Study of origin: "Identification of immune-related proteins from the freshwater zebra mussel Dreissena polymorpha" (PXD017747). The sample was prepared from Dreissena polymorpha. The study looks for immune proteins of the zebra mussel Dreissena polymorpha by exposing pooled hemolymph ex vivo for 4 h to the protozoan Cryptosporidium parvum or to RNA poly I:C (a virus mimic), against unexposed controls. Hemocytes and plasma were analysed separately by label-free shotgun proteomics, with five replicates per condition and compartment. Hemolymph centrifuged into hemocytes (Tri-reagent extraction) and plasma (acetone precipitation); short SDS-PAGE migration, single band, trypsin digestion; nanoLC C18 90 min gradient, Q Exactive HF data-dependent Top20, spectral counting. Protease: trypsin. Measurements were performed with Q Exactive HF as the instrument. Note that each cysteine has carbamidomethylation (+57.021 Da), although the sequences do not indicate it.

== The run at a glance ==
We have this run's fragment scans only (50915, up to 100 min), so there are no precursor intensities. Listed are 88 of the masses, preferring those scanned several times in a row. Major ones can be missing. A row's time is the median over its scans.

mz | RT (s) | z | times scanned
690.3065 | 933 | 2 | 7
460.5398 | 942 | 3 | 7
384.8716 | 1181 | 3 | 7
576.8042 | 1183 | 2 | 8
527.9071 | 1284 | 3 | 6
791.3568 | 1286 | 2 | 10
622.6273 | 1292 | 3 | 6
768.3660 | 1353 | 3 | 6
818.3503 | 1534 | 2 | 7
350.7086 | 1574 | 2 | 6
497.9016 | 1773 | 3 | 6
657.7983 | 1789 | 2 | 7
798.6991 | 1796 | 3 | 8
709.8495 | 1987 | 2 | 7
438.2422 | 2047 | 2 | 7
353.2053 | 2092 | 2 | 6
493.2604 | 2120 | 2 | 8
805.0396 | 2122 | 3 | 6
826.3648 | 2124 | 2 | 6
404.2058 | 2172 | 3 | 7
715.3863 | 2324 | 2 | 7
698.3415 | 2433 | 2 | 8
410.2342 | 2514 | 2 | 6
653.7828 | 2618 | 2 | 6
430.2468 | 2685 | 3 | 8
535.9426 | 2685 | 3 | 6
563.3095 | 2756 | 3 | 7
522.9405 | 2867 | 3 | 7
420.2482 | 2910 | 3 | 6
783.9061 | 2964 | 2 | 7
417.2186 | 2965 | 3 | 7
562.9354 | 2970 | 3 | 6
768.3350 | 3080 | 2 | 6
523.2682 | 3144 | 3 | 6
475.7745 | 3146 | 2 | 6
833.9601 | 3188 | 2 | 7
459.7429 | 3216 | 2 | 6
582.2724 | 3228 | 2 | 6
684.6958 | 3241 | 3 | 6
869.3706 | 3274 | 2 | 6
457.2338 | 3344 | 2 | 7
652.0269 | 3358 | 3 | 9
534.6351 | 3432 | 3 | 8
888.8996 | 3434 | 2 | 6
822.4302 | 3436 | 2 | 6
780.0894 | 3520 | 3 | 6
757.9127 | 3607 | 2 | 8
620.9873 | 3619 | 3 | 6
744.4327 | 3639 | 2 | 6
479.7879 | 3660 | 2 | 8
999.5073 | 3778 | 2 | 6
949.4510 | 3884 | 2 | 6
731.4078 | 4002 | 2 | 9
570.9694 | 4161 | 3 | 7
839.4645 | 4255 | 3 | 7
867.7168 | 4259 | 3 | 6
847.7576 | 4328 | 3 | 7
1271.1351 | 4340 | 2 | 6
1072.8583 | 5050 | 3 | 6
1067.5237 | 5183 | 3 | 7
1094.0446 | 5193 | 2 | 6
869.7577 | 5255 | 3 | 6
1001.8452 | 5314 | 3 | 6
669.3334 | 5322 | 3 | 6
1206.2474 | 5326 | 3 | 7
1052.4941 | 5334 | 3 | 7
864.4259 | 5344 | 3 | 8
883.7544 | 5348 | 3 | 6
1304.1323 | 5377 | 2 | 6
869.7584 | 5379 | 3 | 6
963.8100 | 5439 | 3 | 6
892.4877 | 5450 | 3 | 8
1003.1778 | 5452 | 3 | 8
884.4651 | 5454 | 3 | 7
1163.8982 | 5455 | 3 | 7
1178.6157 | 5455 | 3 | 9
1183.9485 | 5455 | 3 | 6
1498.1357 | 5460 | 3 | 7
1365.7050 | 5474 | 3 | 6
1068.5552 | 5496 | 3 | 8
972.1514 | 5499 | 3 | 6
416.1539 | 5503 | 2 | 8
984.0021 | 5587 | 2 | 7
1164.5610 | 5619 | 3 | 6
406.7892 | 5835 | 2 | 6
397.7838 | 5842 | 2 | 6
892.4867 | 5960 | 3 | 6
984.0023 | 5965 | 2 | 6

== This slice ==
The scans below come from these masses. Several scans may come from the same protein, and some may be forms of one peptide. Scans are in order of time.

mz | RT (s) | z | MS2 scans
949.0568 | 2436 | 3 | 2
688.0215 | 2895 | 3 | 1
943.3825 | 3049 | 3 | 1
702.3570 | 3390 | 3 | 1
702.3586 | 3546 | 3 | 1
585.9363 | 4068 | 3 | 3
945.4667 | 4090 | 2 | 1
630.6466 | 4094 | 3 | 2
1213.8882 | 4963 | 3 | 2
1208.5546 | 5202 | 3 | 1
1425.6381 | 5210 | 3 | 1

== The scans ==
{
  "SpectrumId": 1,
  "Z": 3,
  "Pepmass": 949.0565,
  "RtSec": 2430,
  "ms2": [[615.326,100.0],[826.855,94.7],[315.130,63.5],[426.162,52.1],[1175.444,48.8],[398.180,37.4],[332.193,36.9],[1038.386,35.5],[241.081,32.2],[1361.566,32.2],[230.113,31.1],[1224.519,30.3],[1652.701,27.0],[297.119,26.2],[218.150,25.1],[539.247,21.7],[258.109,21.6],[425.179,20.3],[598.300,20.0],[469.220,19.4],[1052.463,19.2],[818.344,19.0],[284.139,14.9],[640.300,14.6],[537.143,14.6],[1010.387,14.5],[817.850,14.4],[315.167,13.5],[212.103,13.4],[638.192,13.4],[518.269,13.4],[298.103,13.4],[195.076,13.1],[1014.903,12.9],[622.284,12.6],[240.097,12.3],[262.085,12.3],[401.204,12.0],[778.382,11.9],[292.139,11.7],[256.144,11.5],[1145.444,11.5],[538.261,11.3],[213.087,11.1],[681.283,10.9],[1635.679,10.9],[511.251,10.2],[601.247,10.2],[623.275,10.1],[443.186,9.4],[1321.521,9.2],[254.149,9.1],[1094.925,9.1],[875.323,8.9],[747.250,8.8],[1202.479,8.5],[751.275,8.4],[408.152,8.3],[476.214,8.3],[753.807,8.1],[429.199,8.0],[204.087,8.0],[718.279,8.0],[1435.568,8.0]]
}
Sequence: QEGQLTCTCDPGHHGDNCYPWNAK
Reliability: 99%
From: Reelin (DPMN_131701, A0A9D4FR46)
Labelled peaks:
y2	218.150
y3	332.193
y4	518.269
y5	615.326
y6	778.382
y8	1052.463
y10	1224.519
y11	1361.566
y11++	681.283
y14	1652.701
y14++	826.855
y17++	1014.903
y18++	1094.925
y19++	1145.444
b2	258.109
b3	315.130
b4	443.186
y3-NH3	315.167
y5-NH3	598.300
y14-NH3	1635.679
y14-H2O++	817.850
y14-NH3++	818.344
b2-H2O	240.097
b2-NH3	241.081
b3-H2O	297.119
b3-NH3	298.103
b4-H2O	425.179
b4-NH3	426.162
b5-H2O	538.261
b5-NH3	539.247
b6-NH3	640.300
b10-H2O	1175.444
a2	230.113
int(DP)	213.087
int(PW-CO)	256.144
int(TC)	262.085
int(PW)	284.139
int(PGH)	292.139
int(PWN)	398.180
int(PGHH)	429.199
int(PWNA)	469.220
int(LTCT)	476.214
int(CTCD)	537.143
int(PGHHGD)	601.247

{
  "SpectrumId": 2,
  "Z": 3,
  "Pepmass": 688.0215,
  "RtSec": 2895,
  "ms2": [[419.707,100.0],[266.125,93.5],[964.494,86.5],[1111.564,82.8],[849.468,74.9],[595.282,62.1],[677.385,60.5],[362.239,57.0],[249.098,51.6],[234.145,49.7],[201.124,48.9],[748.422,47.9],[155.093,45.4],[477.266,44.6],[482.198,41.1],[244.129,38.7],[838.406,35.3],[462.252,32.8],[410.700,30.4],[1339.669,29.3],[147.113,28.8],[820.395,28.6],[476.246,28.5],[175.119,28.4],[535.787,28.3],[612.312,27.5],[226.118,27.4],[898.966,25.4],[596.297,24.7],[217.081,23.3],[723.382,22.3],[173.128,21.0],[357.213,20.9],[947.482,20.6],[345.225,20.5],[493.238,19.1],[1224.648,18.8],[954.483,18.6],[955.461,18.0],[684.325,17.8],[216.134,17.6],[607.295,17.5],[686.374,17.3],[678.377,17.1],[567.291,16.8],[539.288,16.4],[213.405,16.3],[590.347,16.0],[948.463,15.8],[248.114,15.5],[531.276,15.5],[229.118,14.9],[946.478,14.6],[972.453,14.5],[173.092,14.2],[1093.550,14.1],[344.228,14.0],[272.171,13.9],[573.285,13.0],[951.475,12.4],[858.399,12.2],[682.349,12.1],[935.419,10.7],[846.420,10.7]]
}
Sequence: HQSELKDIFDTASIDKSK
Reliability: 99%
From: Reelin (DPMN_131701, A0A9D4FR46)
Labelled peaks:
y1	147.113
y2	234.145
y3	362.239
y4	477.266
y5	590.347
y6	677.385
y7	748.422
y8	849.468
y9	964.494
y10	1111.564
y11	1224.648
y12	1339.669
y16++	898.966
b2	266.125
b4	482.198
b5	595.282
b6	723.382
b7	838.406
b7++	419.707
b8++	476.246
b10++	607.295
y2-H2O	216.134
y3-H2O	344.228
y9-H2O	946.478
y10-H2O	1093.550
y17-NH3++	954.483
b2-H2O	248.114
b2-NH3	249.098
b7-H2O	820.395
b7-H2O++	410.700
b12-H2O++	684.325
a5	567.291
precursor-NH3+++	682.349
int(TA)	173.092
int(SI-CO)	173.128
int(SI)	201.124
int(SE)	217.081
int(DI)	229.118
int(KD)	244.129
int(LKD)	357.213

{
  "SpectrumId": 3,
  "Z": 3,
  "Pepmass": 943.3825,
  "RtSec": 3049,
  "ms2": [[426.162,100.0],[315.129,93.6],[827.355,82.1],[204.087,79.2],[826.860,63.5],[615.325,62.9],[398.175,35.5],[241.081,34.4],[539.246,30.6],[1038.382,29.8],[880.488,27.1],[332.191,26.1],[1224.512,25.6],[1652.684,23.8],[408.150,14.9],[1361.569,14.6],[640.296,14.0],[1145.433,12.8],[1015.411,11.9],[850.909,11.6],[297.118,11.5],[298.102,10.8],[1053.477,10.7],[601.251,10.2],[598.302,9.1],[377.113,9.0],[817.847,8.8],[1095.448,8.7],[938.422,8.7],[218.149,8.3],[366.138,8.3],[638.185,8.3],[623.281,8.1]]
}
Against scan 1, the neutral mass is about 17.02 Da lighter. Shared peaks include scan 1's y2, y3, y5, y10, y11, y14, y14++ and y19++. Moved by the same mass: scan 1's b2 to 241.081, b3 to 298.102, b4 to 426.162.
Sequence: [-17.0265]-QEGQLTCTCDPGHHGDNCYPWNAK
Reliability: 99%
From: Reelin (DPMN_131701, A0A9D4FR46)
Labelled peaks:
y2	218.149
y3	332.191
y5	615.325
y7	938.422
y10	1224.512
y11	1361.569
y14	1652.684
y14++	826.860
y19++	1145.433
b2	241.081
b3	298.102
b4	426.162
b5	539.246
b6	640.296
y5-NH3	598.302
y14-H2O++	817.847
b4-H2O	408.150
int(EGQ-H2O)	297.118
int(EGQ)	315.129
int(TCD)	377.113
int(PGHHGD)	601.251
y14++ iso1	827.355

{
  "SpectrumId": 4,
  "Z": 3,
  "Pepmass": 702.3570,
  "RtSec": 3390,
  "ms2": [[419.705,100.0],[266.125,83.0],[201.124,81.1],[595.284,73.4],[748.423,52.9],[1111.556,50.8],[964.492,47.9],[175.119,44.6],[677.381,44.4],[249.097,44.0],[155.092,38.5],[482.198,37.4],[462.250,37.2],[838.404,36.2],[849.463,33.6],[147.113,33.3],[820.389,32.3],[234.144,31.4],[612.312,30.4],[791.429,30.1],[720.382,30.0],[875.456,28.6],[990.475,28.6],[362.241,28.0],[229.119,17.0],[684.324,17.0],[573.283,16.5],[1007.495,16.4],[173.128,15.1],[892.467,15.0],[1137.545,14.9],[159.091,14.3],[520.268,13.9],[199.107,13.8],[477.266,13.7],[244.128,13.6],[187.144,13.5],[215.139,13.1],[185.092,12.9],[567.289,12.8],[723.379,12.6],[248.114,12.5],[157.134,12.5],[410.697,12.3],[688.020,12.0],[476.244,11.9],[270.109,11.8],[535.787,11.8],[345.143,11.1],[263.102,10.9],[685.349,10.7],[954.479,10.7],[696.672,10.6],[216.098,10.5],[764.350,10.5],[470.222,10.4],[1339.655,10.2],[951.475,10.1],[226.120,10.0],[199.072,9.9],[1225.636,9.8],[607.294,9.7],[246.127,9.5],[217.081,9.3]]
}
Sequence: HQSELKDIFDTASIDK[+43.0058]SK
Reliability: 35%
From: Reelin (DPMN_131701, A0A9D4FR46), if the peptide is right
Labelled peaks:
y1	147.113
y2	234.144
y4	520.268
y6	720.382
y7	791.429
y8	892.467
y9	1007.495
b2	266.125
b4	482.198
b5	595.284
b6	723.379
b7	838.404
b7++	419.705
b8	951.475
b8++	476.244
b10++	607.294
y8-NH3	875.456
y9-NH3	990.475
y10-NH3	1137.545
b2-H2O	248.114
b2-NH3	249.097
b7-H2O	820.389
b7-H2O++	410.697
b12-H2O++	684.324
a5	567.289
precursor-NH3+++	696.672
int(SI-CO)	173.128
int(SE-H2O)	199.072
int(SI)	201.124
int(QS)	216.098
int(SE)	217.081
int(DI)	229.119
int(KD)	244.128
int(FD)	263.102

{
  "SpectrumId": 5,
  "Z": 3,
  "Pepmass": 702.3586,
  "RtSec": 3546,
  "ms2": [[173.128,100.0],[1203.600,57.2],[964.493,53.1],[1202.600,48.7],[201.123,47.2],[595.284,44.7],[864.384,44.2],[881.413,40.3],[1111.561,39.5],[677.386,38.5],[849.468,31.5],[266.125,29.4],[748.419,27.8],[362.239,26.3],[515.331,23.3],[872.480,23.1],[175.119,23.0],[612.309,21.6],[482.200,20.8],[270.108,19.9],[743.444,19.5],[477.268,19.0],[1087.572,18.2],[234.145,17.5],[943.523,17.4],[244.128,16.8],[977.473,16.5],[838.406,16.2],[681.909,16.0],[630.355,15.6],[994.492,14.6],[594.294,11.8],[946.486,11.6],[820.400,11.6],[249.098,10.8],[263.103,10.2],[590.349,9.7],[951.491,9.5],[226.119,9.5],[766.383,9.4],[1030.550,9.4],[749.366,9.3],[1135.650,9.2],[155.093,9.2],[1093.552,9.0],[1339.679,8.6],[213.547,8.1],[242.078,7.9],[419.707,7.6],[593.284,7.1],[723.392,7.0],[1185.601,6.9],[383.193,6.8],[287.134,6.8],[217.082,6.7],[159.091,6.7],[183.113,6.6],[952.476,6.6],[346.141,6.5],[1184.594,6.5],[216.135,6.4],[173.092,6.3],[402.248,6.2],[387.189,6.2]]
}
Compared with scan 2, this peptide measures about 43.01 Da heavier. Shared peaks include scan 2's y4, y5, y6, y7, y8, y9, y10 and y12. Moved by the same mass: that scan's b6 to 766.383, b7 to 881.413.
Sequence: HQSELK[+43.0058]DIFDTASIDKSK
Reliability: 90%
From: Reelin (DPMN_131701, A0A9D4FR46)
Labelled peaks:
y2	234.145
y3	362.239
y4	477.268
y5	590.349
y6	677.386
y7	748.419
y8	849.468
y9	964.493
y10	1111.561
y12	1339.679
b2	266.125
b4	482.200
b5	595.284
b6	766.383
b7	881.413
b8	994.492
y2-H2O	216.135
y9-H2O	946.486
y10-H2O	1093.552
b2-NH3	249.098
b6-NH3	749.366
b7-NH3	864.384
b8-NH3	977.473
int(TA)	173.092
int(SI-CO)	173.128
int(SI-H2O)	183.113
int(SI)	201.123
int(SE)	217.082
int(DK)	244.128
int(FD)	263.103
int(K[+43.0058]D)	287.134
int(ASID)	387.189

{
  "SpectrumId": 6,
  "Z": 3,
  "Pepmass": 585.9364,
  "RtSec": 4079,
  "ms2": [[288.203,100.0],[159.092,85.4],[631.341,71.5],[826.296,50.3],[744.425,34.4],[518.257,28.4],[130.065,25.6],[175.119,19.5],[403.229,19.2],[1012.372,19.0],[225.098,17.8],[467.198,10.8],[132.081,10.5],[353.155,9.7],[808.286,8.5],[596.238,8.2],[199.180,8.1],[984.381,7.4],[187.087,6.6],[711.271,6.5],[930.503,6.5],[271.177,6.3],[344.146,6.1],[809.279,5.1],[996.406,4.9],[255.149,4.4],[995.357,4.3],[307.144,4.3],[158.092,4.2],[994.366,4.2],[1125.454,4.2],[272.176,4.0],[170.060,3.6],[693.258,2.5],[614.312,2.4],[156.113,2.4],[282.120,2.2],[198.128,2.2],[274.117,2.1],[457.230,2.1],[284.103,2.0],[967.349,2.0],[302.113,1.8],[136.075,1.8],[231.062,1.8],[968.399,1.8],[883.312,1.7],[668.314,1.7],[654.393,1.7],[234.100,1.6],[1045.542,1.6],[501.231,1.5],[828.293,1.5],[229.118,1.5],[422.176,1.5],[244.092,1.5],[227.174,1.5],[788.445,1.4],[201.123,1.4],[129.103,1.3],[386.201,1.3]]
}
Sequence: HSGANEDDWLIDDLR
Reliability: 99%
From: Reelin (DPMN_131701, A0A9D4FR46)
Labelled peaks:
y1	175.119
y2	288.203
y3	403.229
y4	518.257
y5	631.341
y6	744.425
y7	930.503
b2	225.098
b3	282.120
b4	353.155
b5	467.198
b5++	234.100
b6	596.238
b7	711.271
b8	826.296
b9	1012.372
b10	1125.454
y1-NH3	158.092
y2-NH3	271.177
y3-NH3	386.201
y4-NH3	501.231
y5-NH3	614.312
b7-H2O	693.258
b8-H2O	808.286
b9-H2O	994.366
b9-NH3	995.357
a9	984.381
int(LI-CO)	199.180
int(ID-CO)	201.123
int(LI)	227.174
int(ID)	229.118
int(DD)	231.062
int(NE)	244.092
int(DW-CO)	274.117
int(DW)	302.113
int(IDD)	344.146
int(LIDD)	457.230
imm. W	159.092

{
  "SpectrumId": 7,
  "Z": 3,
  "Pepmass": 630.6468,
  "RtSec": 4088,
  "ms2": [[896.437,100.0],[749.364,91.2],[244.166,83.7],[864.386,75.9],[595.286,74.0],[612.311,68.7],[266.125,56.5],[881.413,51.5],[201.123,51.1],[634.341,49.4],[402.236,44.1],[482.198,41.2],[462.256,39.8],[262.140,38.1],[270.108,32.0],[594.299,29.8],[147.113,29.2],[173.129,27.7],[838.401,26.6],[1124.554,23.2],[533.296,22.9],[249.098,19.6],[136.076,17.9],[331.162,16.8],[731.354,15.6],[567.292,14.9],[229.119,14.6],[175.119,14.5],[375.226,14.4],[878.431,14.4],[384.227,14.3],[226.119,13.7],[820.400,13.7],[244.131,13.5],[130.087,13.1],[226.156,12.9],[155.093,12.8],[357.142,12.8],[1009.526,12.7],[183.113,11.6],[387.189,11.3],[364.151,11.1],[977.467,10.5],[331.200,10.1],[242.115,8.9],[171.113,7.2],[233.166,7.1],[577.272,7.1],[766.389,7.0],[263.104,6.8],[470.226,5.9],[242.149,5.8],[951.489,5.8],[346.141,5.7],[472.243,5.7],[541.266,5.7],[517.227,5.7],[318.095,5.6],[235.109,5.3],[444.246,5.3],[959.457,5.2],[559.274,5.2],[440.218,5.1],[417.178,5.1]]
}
Against scan 5, this peptide measures about 215.14 Da lighter. Recurring here: scan 5's b2, b4, b5, b6 and b7. Shifted by that mass: that scan's y4 to 262.140 (y2 here), y6 to 462.256 (y4 here), y7 to 533.296 (y5 here), y8 to 634.341 (y6 here), y9 to 749.364 (y7 here).
Sequence: HQSELK[+43.0058]DIFDTASIDK
Reliability: 90%
From: Reelin (DPMN_131701, A0A9D4FR46)
Labelled peaks:
y1	147.113
y2	262.140
y3	375.226
y4	462.256
y5	533.296
y6	634.341
y7	749.364
y8	896.437
y9	1009.526
y10	1124.554
b2	266.125
b4	482.198
b5	595.286
b6	766.389
b7	881.413
y1-NH3	130.087
y2-H2O	244.131
y4-H2O	444.246
y7-H2O	731.354
y8-H2O	878.431
b2-NH3	249.098
b5-H2O	577.272
b7-NH3	864.386
b8-NH3	977.467
a5	567.292
int(SI-CO)	173.129
int(SI-H2O)	183.113
int(SI)	201.123
int(DI)	229.119
int(FD-CO)	235.109
int(FD)	263.104
int(FDT-H2O)	346.141
int(FDT)	364.151
int(ASID)	387.189

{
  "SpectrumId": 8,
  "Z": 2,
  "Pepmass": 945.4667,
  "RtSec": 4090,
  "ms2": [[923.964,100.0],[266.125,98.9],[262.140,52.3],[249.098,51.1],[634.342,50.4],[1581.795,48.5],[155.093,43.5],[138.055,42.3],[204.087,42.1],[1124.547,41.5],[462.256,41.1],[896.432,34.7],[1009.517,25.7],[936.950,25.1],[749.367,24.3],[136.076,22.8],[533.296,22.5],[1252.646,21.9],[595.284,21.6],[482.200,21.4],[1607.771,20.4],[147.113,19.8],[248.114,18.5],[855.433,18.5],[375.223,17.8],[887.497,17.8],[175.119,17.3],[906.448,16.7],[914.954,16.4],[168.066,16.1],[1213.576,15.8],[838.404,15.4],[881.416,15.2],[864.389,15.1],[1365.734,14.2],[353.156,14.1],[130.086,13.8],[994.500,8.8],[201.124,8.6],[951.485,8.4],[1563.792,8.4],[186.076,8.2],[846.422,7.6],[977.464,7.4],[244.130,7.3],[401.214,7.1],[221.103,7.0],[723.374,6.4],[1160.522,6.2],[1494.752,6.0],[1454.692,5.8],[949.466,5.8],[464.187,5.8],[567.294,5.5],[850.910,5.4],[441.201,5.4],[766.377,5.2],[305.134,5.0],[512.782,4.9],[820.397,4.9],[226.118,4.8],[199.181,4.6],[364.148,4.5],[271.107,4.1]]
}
The same neutral mass as scan 7, in a different charge state and at about the same time. Recurring here: that scan's y3, y4, y5, y6, y7, y8, y9 and y10.
Sequence: HQSELK[+43.0058]DIFDTASIDK
Reliability: 90%
From: Reelin (DPMN_131701, A0A9D4FR46)
Labelled peaks:
y1	147.113
y2	262.140
y3	375.223
y4	462.256
y5	533.296
y6	634.342
y7	749.367
y8	896.432
y9	1009.517
y10	1124.547
b2	266.125
b3	353.156
b4	482.200
b5	595.284
b6	766.377
b7	881.416
b8	994.500
y1-NH3	130.086
y2-H2O	244.130
y14-NH3	1607.771
b2-H2O	248.114
b2-NH3	249.098
b4-H2O	464.187
b7-NH3	864.389
b8-NH3	977.464
precursor-NH3++	936.950
int(SI)	201.124
int(FDT)	364.148

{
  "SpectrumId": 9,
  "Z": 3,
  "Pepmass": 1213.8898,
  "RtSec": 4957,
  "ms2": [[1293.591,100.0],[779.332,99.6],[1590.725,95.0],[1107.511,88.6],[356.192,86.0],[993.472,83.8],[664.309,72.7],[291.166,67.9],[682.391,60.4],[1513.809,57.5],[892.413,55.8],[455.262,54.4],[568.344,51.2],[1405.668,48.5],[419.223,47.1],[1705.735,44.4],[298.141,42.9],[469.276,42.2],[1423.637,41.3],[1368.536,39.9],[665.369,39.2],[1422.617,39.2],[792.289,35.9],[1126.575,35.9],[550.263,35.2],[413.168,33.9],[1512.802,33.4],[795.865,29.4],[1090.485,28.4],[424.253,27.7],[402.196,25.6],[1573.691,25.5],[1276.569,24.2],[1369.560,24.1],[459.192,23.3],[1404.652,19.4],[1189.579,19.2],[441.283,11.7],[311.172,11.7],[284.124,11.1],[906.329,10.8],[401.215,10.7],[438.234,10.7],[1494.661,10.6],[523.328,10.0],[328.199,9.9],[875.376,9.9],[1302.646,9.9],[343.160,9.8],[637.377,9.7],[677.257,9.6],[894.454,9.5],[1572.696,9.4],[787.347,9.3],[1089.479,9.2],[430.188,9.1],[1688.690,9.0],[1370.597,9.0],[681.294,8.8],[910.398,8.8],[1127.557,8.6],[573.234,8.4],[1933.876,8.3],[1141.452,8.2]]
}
Sequence: IGGQIVNPDVM[+15.9949]MSDFSGGIDPAEWNTLDNMQSGK
Reliability: 60%
Runners-up: IGGQIVNPDVMM[+15.9949]SDFSGGIDPAEWNTLDNMQSGK, probability 40%
The peaks do not settle the modification site.
From: Reelin (DPMN_131701, A0A9D4FR46)
Labelled peaks for the first candidate:
y3	291.166
y4	419.223
y5	550.263
y6	664.309
y7	779.332
y8	892.413
y9	993.472
y10	1107.511
y11	1293.591
y12	1422.617
y14	1590.725
y14++	795.865
y15	1705.735
b4	356.192
b5	469.276
b6	568.344
b7	682.391
b9	894.454
y4-H2O	401.215
y4-NH3	402.196
y8-NH3	875.376
y10-H2O	1089.479
y10-NH3	1090.485
y11-NH3	1276.569
y14-H2O	1572.696
y14-NH3	1573.691
y14-NH3++	787.347
y15-NH3	1688.690
b7-NH3	665.369
a4	328.199
a5	441.283
int(DPA)	284.124
int(PAE)	298.141
int(VNP)	311.172
int(LDN)	343.160
int(DPAE)	413.168
int(IVNP)	424.253
int(QIVN)	455.262
int(PDVM[+15.9949])	459.192
int(PDVM[+15.9949]MS)	677.257

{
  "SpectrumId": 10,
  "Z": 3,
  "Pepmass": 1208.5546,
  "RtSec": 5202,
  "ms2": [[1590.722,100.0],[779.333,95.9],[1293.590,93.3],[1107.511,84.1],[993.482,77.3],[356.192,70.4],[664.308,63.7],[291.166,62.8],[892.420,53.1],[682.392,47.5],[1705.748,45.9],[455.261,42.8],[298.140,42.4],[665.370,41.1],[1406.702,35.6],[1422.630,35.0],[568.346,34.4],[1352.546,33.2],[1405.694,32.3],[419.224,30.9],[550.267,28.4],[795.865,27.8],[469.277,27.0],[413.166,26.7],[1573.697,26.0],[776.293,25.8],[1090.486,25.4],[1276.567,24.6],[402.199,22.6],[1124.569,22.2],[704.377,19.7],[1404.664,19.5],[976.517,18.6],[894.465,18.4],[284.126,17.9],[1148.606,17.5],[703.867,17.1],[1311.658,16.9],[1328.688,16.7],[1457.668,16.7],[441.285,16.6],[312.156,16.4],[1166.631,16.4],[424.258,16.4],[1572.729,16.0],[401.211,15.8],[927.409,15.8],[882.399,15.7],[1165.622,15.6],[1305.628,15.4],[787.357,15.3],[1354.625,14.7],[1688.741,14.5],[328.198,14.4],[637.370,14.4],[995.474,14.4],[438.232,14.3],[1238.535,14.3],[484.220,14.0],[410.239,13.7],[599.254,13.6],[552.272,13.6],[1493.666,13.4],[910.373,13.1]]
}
Sequence: IGGQIVNPDVMMSDFSGGIDPAEWNTLDNMQSGK
Reliability: 99%
From: Reelin (DPMN_131701, A0A9D4FR46)
Labelled peaks:
y3	291.166
y4	419.224
y5	550.267
y6	664.308
y7	779.333
y8	892.420
y10	1107.511
y11	1293.590
y12	1422.630
y13	1493.666
y14	1590.722
y14++	795.865
y15	1705.748
b4	356.192
b5	469.277
b6	568.346
b7	682.392
b9	894.465
b11	1124.569
b14	1457.668
y4-H2O	401.211
y4-NH3	402.199
y10-NH3	1090.486
y11-NH3	1276.567
y14-NH3	1573.697
y14-NH3++	787.357
b10-NH3	976.517
a4	328.198
a5	441.285
int(DPA)	284.126
int(PAE)	298.140
int(PDV)	312.156
int(DPAE)	413.166
int(IVNP)	424.258
int(QIVN)	455.261
int(PAEW)	484.220

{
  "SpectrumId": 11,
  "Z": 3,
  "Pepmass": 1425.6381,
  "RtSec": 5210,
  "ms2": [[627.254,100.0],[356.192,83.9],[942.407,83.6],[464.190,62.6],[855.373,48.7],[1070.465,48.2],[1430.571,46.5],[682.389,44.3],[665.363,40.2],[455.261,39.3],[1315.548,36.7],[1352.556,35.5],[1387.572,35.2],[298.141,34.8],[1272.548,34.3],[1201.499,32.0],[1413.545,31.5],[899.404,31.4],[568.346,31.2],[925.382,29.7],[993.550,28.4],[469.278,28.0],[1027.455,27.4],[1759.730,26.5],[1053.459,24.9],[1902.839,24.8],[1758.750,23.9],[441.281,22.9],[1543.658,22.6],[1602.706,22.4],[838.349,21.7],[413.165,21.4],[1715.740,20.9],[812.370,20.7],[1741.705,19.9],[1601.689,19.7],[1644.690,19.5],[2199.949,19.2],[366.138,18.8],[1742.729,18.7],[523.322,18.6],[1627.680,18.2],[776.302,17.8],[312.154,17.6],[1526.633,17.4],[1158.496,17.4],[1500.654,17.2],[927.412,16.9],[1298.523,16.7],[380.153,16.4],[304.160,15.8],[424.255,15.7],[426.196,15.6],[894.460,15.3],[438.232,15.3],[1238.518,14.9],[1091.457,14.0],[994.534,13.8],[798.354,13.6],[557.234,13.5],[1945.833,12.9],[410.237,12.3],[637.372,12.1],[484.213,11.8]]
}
Compared with scan 10, the neutral mass is about 651.25 Da heavier. Shared peaks include that scan's b4, b5, b6, b7 and b9. Moved by the same mass: that scan's y3 to 942.407 (y7 here), y4 to 1070.465 (y8 here), y5 to 1201.499 (y9 here), y6 to 1315.548 (y10 here), y7 to 1430.571 (y11 here).
Sequence: IGGQIVNPDVMMSDFSGGIDPAEWNTLDNMQSGK[+43.0058]YCER
Reliability: 90%
From: Reelin (DPMN_131701, A0A9D4FR46)
Labelled peaks:
y2	304.160
y3	464.190
y4	627.254
y5	798.354
y6	855.373
y7	942.407
y8	1070.465
y9	1201.499
y10	1315.548
y11	1430.571
y12	1543.658
y13	1644.690
y14	1758.750
b4	356.192
b5	469.278
b6	568.346
b7	682.389
b9	894.460
y6-NH3	838.349
y7-NH3	925.382
y10-NH3	1298.523
y11-NH3	1413.545
y12-NH3	1526.633
y13-NH3	1627.680
y14-NH3	1741.705
b7-NH3	665.363
a5	441.281
int(PAE)	298.141
int(PDV)	312.154
int(DPAE)	413.165
int(IVNP)	424.255
int(VNPD)	426.196
int(QIVN)	455.261

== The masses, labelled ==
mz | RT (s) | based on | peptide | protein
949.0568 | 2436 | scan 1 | QEGQLTCTCDPGHHGDNCYPWNAK | Reelin (A0A9D4FR46)
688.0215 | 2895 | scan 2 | HQSELKDIFDTASIDKSK | Reelin (A0A9D4FR46)
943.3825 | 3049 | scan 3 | [-17.0265]-QEGQLTCTCDPGHHGDNCYPWNAK | Reelin (A0A9D4FR46)
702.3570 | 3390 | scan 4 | HQSELKDIFDTASIDK[+43.0058]SK (only a guess) | Reelin (A0A9D4FR46), if the peptide is right
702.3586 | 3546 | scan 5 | HQSELK[+43.0058]DIFDTASIDKSK | Reelin (A0A9D4FR46)
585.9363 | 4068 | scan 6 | HSGANEDDWLIDDLR | Reelin (A0A9D4FR46)
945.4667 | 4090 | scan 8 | HQSELK[+43.0058]DIFDTASIDK | Reelin (A0A9D4FR46)
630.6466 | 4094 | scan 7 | HQSELK[+43.0058]DIFDTASIDK | Reelin (A0A9D4FR46)
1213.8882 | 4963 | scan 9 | IGGQIVNPDVM[+15.9949]MSDFSGGIDPAEWNTLDNMQSGK (site uncertain) | Reelin (A0A9D4FR46)
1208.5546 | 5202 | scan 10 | IGGQIVNPDVMMSDFSGGIDPAEWNTLDNMQSGK | Reelin (A0A9D4FR46)
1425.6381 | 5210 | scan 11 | IGGQIVNPDVMMSDFSGGIDPAEWNTLDNMQSGK[+43.0058]YCER | Reelin (A0A9D4FR46)

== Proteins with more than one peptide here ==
- Scans 1, 2, 3, 5, 6, 7, 8, 9, 10 and 11: 6 peptides of Reelin (DPMN_131701, A0A9D4FR46). These scans cover residues 1467-1519 and 1701-1742 of its 2271 residues. Scan 4 may belong here too.